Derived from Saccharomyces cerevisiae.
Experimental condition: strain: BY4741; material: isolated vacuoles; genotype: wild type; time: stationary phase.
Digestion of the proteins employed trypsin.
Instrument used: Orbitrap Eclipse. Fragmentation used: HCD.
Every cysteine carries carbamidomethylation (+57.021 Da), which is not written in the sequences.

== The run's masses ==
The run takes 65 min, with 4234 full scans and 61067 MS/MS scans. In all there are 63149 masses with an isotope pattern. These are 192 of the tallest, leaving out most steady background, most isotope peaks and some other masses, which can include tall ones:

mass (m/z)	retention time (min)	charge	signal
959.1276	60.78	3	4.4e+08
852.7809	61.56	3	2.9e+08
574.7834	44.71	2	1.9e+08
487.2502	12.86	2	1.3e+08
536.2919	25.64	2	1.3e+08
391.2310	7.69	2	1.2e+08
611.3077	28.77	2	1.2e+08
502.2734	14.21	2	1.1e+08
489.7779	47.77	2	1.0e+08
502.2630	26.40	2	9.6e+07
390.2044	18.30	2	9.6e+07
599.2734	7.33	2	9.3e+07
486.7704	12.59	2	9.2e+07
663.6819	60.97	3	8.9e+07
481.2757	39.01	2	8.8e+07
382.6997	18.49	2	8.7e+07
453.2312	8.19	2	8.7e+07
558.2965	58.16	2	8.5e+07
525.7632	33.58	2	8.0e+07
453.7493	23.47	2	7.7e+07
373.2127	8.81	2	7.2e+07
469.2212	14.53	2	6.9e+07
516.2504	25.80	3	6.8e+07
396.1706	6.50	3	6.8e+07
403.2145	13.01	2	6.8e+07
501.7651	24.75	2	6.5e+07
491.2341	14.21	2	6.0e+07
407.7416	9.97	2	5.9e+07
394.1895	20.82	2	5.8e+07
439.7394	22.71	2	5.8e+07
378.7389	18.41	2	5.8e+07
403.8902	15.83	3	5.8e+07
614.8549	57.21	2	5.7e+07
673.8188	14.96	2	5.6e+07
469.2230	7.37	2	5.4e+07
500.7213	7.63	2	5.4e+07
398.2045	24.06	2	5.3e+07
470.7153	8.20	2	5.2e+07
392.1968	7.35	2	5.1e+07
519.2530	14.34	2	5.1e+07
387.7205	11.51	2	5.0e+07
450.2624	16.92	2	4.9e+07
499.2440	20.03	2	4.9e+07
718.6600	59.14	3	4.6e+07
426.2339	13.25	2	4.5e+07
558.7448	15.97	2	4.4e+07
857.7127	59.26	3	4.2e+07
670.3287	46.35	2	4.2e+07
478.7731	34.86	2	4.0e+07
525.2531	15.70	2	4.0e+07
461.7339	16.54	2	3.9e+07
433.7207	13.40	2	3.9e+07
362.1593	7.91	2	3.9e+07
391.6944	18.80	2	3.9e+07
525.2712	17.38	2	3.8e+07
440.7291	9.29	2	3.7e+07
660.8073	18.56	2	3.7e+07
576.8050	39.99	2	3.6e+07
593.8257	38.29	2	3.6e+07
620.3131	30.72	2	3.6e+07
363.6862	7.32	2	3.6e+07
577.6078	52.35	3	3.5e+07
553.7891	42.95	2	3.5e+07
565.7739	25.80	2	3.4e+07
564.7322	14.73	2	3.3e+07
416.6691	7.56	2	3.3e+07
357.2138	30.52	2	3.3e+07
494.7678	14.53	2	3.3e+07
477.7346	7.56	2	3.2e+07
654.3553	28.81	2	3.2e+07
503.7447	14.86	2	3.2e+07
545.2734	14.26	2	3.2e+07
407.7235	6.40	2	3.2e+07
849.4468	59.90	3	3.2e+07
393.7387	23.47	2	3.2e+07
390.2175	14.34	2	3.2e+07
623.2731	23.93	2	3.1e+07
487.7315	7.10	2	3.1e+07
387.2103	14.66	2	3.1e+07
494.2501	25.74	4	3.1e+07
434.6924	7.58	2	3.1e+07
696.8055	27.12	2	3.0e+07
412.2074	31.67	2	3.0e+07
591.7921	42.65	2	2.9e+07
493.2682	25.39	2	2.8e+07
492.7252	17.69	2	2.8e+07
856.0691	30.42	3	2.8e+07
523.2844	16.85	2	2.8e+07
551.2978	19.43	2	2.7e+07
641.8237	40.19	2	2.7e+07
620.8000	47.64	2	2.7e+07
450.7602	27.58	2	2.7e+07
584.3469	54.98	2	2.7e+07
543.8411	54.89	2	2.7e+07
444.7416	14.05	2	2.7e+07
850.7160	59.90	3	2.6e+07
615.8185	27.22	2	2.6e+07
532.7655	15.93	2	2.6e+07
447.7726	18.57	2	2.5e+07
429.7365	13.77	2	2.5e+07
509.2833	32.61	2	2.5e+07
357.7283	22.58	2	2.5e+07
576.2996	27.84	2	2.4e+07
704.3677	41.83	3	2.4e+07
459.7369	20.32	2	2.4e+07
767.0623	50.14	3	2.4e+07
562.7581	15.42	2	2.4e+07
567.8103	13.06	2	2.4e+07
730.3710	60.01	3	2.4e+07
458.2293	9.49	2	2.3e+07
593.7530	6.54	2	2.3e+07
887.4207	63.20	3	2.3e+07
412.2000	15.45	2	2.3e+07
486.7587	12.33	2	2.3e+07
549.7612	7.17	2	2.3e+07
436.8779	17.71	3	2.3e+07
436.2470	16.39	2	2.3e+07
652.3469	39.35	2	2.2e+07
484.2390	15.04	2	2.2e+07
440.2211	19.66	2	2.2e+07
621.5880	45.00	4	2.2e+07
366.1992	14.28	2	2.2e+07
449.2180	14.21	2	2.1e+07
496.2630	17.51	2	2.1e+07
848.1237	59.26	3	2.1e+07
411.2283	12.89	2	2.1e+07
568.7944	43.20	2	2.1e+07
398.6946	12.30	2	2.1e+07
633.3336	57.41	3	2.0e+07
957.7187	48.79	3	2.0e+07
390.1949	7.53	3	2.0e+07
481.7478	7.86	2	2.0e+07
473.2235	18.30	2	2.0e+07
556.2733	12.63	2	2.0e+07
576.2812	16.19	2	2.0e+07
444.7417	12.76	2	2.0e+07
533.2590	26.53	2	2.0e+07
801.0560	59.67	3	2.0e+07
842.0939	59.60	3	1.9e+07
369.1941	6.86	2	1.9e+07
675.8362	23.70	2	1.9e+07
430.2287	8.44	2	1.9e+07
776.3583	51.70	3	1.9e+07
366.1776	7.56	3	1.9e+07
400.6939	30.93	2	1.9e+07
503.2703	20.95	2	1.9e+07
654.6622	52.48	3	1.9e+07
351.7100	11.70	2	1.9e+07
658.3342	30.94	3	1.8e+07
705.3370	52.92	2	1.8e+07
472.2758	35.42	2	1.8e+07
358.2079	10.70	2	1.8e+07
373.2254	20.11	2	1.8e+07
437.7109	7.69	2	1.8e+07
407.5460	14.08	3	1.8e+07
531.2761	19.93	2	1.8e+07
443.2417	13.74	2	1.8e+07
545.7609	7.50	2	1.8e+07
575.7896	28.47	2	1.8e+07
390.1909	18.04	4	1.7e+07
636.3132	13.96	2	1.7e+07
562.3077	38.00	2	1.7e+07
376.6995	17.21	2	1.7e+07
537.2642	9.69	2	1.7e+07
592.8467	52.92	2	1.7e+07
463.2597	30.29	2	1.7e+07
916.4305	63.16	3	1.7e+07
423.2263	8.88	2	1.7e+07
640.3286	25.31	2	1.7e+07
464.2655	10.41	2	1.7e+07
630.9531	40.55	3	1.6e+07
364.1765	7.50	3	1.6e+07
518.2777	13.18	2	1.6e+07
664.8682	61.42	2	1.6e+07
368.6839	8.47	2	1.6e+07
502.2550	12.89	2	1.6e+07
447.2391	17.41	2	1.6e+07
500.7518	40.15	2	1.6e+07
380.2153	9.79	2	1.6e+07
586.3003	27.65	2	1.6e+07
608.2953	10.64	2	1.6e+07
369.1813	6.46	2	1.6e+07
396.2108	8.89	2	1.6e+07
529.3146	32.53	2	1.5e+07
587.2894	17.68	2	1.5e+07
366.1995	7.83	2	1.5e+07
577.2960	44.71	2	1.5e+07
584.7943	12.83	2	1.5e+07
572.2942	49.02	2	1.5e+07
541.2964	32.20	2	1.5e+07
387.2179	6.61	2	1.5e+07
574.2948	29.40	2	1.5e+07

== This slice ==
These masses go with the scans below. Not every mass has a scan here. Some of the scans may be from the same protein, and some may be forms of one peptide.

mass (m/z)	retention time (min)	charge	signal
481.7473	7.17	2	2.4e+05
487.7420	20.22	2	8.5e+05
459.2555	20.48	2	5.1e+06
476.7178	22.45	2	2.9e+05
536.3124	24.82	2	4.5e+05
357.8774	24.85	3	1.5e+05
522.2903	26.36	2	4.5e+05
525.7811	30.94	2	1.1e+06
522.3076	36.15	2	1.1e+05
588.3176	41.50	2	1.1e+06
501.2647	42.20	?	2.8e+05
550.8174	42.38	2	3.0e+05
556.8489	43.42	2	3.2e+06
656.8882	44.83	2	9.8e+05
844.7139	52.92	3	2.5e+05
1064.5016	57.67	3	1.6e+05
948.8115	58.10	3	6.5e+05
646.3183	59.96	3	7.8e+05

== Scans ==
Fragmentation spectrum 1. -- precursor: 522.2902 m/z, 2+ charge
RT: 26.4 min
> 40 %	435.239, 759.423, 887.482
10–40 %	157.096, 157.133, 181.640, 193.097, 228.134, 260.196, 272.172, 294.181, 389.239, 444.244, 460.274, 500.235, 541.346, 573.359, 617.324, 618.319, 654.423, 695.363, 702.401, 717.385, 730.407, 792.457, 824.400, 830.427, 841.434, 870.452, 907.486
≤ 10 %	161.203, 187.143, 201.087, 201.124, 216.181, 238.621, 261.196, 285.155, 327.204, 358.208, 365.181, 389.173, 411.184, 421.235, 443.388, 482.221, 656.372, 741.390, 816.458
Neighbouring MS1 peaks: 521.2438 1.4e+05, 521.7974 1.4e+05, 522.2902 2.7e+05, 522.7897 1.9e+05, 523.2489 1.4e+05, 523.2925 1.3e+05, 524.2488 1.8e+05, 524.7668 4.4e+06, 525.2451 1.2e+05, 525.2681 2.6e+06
Likeliest peptide: GVQGELAEIK
Est. probability: 99%
Alternative assignments: none close
Fragment matches:
157.096: b2
201.087: internal AE
228.134: internal VQ
260.196: y2
285.155: b3
389.239: y3
435.239: y8-H2O++
444.244: y8++
460.274: y4
573.359: y5
702.401: y6
759.423: y7
870.452: y8-NH3
887.482: y8

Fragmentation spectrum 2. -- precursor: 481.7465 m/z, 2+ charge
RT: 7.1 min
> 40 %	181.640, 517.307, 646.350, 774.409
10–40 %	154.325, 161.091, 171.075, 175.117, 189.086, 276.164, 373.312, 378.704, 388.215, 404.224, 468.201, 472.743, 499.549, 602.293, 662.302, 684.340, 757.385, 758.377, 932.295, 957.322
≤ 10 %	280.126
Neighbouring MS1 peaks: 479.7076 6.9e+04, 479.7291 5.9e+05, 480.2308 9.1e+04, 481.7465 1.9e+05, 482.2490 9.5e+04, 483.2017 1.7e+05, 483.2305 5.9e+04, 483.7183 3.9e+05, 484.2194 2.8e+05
Likeliest peptide: STQELQTR
Est. probability: 99%
Alternative assignments: none close
Fragment matches:
161.091: a2
171.075: b2-H2O
175.117: y1
189.086: b2
276.164: y2
378.704: y6-H2O++
404.224: y3
472.743: precursor-H2O++
517.307: y4
646.350: y5
757.385: y6-NH3
774.409: y6

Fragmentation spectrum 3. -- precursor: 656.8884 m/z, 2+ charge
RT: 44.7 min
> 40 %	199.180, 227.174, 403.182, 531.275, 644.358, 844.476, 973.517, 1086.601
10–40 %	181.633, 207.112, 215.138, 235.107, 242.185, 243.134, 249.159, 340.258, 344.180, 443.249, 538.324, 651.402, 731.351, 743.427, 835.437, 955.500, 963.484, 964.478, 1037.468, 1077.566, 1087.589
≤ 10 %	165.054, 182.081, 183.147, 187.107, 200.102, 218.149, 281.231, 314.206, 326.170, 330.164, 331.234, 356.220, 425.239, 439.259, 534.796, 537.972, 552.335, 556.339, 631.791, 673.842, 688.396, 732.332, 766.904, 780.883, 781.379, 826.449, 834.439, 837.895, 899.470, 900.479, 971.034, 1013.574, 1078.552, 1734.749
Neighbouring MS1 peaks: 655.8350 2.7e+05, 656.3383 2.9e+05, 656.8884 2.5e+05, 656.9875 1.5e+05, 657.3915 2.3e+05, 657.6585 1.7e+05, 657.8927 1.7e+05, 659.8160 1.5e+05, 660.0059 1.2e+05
Likeliest peptide: ILIETVIKPSAE
Est. probability: 99%
Alternative assignments: none close
Fragment matches:
199.180: a2
215.138: internal IE-CO
227.174: b2
242.185: internal IK
243.134: internal IE
314.206: internal TVI
326.170: internal IET-H2O
330.164: internal ETV
340.258: b3
344.180: internal IET
356.220: internal LIE
403.182: y4
443.249: internal IETV
531.275: y5
534.796: y10-H2O++
552.335: b5-H2O
644.358: y6
651.402: b6-H2O
743.427: y7
844.476: y8
955.500: y9-H2O
973.517: y9
1086.601: y10

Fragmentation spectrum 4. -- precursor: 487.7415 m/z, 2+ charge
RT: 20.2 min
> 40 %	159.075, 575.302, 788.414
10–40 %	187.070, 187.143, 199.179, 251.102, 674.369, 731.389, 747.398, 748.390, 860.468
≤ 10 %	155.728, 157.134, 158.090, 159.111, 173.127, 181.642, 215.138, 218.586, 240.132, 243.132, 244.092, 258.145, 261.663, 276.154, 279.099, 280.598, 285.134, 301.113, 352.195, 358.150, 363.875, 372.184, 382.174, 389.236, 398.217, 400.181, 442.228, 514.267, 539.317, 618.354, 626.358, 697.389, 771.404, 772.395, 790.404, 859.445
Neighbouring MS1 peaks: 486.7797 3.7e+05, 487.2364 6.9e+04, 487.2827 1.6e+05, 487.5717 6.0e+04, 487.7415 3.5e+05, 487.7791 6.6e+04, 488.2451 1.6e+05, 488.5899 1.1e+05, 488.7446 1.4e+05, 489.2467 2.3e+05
Likeliest peptide: N(deam)AGGVGELEK
Est. probability: 99%
Alternative assignments: none close
Fragment matches:
159.075: a2
187.070: b2
215.138: internal EL-CO
243.132: internal EL
244.092: b3
258.145: y2-H2O
276.154: y2
301.113: b4
372.184: a5
382.174: b5-H2O
389.236: y3
400.181: b5
575.302: y5
674.369: y6
731.389: y7
788.414: y8
859.445: y9

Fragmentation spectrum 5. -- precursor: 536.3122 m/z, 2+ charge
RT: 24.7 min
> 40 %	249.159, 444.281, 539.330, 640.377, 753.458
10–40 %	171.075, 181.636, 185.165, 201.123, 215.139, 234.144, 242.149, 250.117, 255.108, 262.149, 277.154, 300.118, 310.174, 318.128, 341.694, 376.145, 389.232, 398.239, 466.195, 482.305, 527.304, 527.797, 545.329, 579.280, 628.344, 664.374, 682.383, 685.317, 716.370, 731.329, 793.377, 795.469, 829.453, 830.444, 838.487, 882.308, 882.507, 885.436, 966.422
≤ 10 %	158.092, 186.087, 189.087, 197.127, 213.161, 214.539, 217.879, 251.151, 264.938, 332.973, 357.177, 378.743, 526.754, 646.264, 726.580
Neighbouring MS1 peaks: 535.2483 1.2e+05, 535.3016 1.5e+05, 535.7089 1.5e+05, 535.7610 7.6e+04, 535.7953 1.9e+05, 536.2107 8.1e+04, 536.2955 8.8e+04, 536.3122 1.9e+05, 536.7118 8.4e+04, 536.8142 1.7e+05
Likeliest peptide: YLLHTPISK
Est. probability: 99%
Alternative assignments: none close
Fragment matches:
234.144: y2
249.159: a2
277.154: b2
341.694: y6++
389.232: y7-H2O++
398.239: y7++
444.281: y4
527.304: b4
527.797: precursor-NH3++
545.329: y5
628.344: b5
664.374: y6-H2O
682.383: y6
795.469: y7
838.487: b7

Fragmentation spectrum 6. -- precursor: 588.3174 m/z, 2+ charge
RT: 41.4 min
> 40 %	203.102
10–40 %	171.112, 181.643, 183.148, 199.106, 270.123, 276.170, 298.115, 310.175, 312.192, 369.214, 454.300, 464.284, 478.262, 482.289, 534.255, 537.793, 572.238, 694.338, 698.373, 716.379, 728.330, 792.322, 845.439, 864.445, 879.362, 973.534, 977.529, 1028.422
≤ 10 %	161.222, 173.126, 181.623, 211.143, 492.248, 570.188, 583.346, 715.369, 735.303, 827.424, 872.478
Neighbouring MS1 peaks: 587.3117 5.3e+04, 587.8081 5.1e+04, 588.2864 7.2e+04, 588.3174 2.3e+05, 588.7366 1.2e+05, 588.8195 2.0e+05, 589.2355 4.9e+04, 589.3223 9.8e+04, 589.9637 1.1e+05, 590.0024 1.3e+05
Likeliest peptide: TPLGLTDFKPS
Est. probability: 99%
Alternative assignments: none close
Fragment matches:
171.112: a2
183.148: internal PL-CO
199.106: b2
203.102: y2
211.143: internal PL
276.170: internal FK
312.192: b3
369.214: b4
454.300: a5
464.284: b5-H2O
478.262: y4
482.289: b5
492.248: internal TDFK
537.793: y10++
583.346: b6
694.338: y6
698.373: b7
827.424: b8-H2O
845.439: b8
864.445: y8
973.534: b9
977.529: y9

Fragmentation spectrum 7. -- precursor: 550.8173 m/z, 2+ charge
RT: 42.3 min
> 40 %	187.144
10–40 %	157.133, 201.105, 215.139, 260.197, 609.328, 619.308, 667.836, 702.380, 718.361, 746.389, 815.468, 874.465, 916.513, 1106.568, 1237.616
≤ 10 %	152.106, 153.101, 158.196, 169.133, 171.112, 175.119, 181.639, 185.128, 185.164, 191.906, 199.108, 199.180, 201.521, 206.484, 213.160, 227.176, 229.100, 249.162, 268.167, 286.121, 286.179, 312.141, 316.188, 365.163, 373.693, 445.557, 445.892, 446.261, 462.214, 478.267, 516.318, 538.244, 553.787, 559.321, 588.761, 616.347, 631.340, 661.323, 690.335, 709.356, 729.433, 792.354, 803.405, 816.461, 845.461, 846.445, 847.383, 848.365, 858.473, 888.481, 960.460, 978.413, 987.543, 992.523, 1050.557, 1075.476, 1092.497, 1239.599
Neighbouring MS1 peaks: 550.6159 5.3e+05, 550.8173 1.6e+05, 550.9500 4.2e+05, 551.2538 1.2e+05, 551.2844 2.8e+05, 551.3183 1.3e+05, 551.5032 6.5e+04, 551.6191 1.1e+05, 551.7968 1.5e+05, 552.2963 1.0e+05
Likeliest peptide: AITIADEVLR
Est. probability: 99%
Alternative assignments: none close
Fragment matches:
157.133: a2
175.119: y1
185.128: b2
268.167: b3-H2O
286.179: b3
516.318: y4
631.340: y5
702.380: y6
815.468: y7
916.513: y8

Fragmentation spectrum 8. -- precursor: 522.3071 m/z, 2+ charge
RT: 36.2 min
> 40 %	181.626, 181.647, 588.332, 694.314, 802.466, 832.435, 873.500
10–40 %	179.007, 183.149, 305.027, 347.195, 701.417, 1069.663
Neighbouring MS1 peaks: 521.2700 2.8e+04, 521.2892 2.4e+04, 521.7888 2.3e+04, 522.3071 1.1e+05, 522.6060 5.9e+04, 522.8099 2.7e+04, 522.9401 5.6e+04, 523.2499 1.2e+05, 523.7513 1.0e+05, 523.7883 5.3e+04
Likeliest peptide: GIATLLQAEK
Est. probability: 99%
Alternative assignments: none close
Fragment matches:
347.195: y3
588.332: y5
701.417: y6
802.466: y7
873.500: y8

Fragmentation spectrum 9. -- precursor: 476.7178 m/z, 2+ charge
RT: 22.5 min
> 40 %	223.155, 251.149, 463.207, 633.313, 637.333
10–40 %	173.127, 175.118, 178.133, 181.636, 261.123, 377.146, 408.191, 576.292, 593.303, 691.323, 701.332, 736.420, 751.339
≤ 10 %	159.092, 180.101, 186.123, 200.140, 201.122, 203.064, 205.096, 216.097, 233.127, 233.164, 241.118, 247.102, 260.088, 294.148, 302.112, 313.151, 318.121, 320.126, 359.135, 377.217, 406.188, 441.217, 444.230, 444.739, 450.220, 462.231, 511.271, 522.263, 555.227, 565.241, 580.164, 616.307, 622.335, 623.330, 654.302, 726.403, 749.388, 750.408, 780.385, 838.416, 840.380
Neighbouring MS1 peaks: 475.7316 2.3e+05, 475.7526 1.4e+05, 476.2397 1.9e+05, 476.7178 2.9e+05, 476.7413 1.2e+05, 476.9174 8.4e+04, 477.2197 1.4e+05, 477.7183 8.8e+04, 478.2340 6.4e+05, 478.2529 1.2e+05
Likeliest peptide: GDFGIGACR
Est. probability: 99%
Alternative assignments: none close
Fragment matches:
175.118: y1
302.112: b3-H2O
318.121: y2-NH3
320.126: b3
359.135: b4-H2O
377.146: b4
406.188: y3
463.207: y4
576.292: y5
633.313: y6
780.385: y7

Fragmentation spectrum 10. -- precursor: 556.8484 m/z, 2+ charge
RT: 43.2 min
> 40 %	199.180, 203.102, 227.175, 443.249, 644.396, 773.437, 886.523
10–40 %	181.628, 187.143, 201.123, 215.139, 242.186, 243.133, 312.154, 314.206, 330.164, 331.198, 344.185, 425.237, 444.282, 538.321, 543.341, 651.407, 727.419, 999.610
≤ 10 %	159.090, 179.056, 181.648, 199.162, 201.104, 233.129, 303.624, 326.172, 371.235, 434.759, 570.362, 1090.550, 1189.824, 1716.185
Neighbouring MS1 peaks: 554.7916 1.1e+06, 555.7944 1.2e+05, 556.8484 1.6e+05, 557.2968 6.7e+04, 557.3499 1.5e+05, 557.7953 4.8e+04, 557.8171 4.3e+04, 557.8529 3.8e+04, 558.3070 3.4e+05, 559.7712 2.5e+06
Compared with scan 3, the neutral mass is about 200.08 Da lighter. The peaks in common include that scan's b2. Shifted by that mass: scan 3's y4 to 203.102 (y2 here), y5 to 331.198 (y3 here), y6 to 444.282 (y4 here), y8 to 644.396 (y6 here), y9 to 773.437 (y7 here).
Likeliest peptide: ILIETVIKPS
Est. probability: 99%
Alternative assignments: none close
Fragment matches:
199.180: a2
201.123: internal TV
203.102: y2
215.139: internal IE-CO
227.175: b2
242.186: internal IK
243.133: internal IE
312.154: internal ETV-H2O
314.206: internal TVI
330.164: internal ETV
331.198: y3
434.759: y8-H2O++
443.249: internal IETV
444.282: y4
644.396: y6
651.407: b6-H2O
773.437: y7
886.523: y8
999.610: y9

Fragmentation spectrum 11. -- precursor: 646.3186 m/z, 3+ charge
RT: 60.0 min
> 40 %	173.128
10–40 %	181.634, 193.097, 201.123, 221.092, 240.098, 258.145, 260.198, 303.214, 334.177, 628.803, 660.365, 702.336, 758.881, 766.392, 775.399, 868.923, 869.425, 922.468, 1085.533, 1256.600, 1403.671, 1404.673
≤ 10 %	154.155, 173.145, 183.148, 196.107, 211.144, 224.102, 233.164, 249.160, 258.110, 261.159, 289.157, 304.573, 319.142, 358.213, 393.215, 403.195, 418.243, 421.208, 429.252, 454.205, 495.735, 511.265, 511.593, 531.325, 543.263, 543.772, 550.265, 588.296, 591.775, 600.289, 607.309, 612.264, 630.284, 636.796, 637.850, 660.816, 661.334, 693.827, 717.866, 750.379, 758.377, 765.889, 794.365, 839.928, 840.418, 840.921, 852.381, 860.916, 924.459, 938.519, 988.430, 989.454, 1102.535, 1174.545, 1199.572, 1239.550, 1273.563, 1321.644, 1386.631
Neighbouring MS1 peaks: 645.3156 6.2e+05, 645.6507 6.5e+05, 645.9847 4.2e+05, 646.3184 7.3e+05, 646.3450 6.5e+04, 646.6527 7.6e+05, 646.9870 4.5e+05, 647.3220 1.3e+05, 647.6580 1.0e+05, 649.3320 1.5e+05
Likeliest peptide: SLGYLFGNYFDELDRK
Est. probability: 99%
Alternative assignments: none close
Fragment matches:
173.128: a2
193.097: internal GY-CO
201.123: b2
221.092: internal GY
233.164: internal LF-CO
258.145: b3
261.159: internal LF
303.214: y2
319.142: internal FGN
334.177: internal LGY
393.215: a4
403.195: b4-H2O
418.243: y3
421.208: b4
531.325: y4
543.263: y8++
591.775: y9-NH3++
600.289: y9++
628.803: y10++
660.365: y5
693.827: y11-NH3++
702.336: y11++
758.377: y6-NH3
758.881: y12++
775.399: y6
840.418: y13++
840.921: y13++ M+1
868.923: y14++
869.425: y14++ M+1
922.468: y7
1085.533: y8
1199.572: y9
1239.550: y10-NH3
1256.600: y10
1386.631: y11-NH3
1403.671: y11
1404.673: y11 M+1

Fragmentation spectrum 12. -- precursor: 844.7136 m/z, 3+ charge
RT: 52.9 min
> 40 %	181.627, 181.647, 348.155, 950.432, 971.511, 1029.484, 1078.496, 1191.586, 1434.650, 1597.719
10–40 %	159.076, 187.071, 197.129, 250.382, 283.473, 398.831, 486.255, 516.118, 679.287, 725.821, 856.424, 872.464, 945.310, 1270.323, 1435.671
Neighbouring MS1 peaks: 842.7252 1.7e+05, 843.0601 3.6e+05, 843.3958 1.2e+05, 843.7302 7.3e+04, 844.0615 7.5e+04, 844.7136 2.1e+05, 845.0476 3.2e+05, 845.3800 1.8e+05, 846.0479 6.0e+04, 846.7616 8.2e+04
Likeliest peptide: GESNSPYSIYDQLQFDQEHFK
Est. probability: 90%
Alternative assignments: none close
Fragment matches:
159.076: a2
187.071: b2
348.155: internal SPY
950.432: y7
1029.484: y16++
1078.496: y8
1191.586: y9
1434.650: y11
1597.719: y12

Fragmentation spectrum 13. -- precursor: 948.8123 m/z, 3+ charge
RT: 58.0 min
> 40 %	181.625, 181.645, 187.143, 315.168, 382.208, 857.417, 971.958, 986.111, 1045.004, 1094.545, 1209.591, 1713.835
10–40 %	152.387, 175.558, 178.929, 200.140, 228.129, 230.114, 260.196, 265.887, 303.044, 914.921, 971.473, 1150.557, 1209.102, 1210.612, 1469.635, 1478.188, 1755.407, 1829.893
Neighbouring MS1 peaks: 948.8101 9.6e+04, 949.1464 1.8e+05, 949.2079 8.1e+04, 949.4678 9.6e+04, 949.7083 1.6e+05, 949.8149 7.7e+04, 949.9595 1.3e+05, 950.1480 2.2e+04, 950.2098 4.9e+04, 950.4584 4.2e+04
Likeliest peptide: ISNITQVFIDPDASNPIRESEEEIK
Est. probability: 90%
Alternative assignments: none close
Fragment matches:
260.196: y2
315.168: b3
857.417: y15++
914.921: y16++
971.473: y17++
1045.004: y18++
1094.545: y19++
1209.102: y21++
1713.835: y15

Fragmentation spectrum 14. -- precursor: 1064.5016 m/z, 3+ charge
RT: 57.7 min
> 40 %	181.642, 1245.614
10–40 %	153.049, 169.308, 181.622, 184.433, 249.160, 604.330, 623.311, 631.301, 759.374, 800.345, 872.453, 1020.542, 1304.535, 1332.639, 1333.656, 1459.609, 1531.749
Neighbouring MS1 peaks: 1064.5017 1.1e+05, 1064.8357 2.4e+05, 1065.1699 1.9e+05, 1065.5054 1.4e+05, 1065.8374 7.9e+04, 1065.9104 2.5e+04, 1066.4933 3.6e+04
Likeliest peptide: YLEEQDLM(ox)HELLNSQSPEFLQQDNVR
Est. probability: 60%
Alternative assignments: none close
Fragment matches:
249.160: a2
623.311: y10++
759.374: y6
872.453: y7
1245.614: y10
1304.535: b10
1332.639: y11

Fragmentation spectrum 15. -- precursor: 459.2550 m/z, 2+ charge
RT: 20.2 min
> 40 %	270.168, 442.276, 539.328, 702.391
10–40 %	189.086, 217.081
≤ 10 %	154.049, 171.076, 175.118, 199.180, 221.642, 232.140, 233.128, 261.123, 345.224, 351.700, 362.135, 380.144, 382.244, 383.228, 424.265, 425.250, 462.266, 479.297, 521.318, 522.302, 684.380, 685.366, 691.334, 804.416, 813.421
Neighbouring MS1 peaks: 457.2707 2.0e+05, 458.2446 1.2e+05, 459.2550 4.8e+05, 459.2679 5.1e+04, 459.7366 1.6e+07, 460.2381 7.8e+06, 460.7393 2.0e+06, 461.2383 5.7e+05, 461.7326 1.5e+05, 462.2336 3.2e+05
Likeliest peptide: LLNDSLSR
Est. probability: 90%
Alternative assignments: none close
Fragment matches:
175.118: y1
199.180: a2
462.266: y4
691.334: y6
804.416: y7

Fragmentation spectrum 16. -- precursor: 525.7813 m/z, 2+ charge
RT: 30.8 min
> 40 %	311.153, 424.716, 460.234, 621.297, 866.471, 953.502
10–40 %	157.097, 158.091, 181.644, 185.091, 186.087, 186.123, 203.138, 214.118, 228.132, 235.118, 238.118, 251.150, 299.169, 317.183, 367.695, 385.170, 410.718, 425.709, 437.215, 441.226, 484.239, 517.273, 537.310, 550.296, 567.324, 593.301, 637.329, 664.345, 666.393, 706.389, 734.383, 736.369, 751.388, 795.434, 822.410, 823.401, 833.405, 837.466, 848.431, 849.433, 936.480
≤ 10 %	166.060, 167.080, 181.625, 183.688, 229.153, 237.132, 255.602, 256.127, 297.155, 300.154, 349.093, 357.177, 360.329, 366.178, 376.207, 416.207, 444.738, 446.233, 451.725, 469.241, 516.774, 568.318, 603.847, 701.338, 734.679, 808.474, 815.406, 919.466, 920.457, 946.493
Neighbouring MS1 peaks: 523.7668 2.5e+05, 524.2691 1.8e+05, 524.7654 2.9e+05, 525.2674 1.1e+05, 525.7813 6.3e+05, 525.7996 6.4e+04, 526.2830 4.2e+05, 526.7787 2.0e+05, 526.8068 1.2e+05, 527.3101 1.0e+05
Likeliest peptide: PSAEVHINAL
Est. probability: 99%
Alternative assignments: none close
Fragment matches:
157.097: a2
158.091: internal NA-CO
167.080: b2-H2O
185.091: b2
186.087: internal NA
203.138: y2
228.132: a3
237.132: internal VH
238.118: b3-H2O
251.150: internal HI
256.127: b3
299.169: y3-H2O
300.154: y3-NH3
311.153: b6++
317.183: y3
357.177: a4
366.178: internal EVH
367.695: b7++
385.170: b4
416.207: b8-NH3++
424.716: b8++
437.215: internal AEVH
451.725: b9-NH3++
460.234: b9++
484.239: b5
516.774: precursor-H2O++
517.273: precursor-NH3++
550.296: y5-NH3
567.324: y5
593.301: a6
621.297: b6
666.393: y6
706.389: a7
734.383: b7
795.434: y7
848.431: b8
866.471: y8
919.466: b9
936.480: y9-NH3
953.502: y9

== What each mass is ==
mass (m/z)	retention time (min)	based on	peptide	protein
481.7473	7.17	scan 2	STQELQTR	RPT5
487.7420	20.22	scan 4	N(deam)AGGVGELEK	VMA10
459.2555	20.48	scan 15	LLNDSLSR	FAT1
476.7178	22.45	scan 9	GDFGIGACR	FAT1
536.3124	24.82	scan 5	YLLHTPISK	FAT1
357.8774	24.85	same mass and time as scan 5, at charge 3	YLLHTPISK	FAT1
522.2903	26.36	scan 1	GVQGELAEIK	VMA10
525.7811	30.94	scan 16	PSAEVHINAL	VMA10
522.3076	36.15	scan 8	GIATLLQAEK	VMA10
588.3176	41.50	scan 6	TPLGLTDFKPS	FAT1
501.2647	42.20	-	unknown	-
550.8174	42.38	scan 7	AITIADEVLR	GDB1
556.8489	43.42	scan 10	ILIETVIKPS	VMA10
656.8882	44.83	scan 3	ILIETVIKPSAE	VMA10
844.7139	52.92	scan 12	GESNSPYSIYDQLQFDQEHFK	GDB1
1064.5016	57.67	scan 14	YLEEQDLM(ox)HELLNSQSPEFLQQDNVR (uncertain)	FAT1, if the peptide is right
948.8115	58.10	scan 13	ISNITQVFIDPDASNPIRESEEEIK	FAT1
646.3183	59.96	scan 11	SLGYLFGNYFDELDRK	FAT1

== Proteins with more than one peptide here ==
- Scans 1, 3, 4, 8, 10 and 16: 6 peptides of V-type proton ATPase subunit G (VMA10, P48836). These scans cover residues 6-15, 61-70, 75-84 and 97-114 of its 114 residues.
- Scans 5, 6, 9, 11, 13 and 15: 6 peptides of Very long-chain fatty acid transport protein (FAT1, P38225). These scans cover residues 32-47, 182-206, 242-252, 351-359, 410-418 and 589-596 of its 669 residues. Scan 14 may belong here too.
- Scans 7 and 12: 2 peptides of Glycogen debranching enzyme (GDB1, Q06625). These scans cover residues 181-201 and 1388-1397 of its 1536 residues.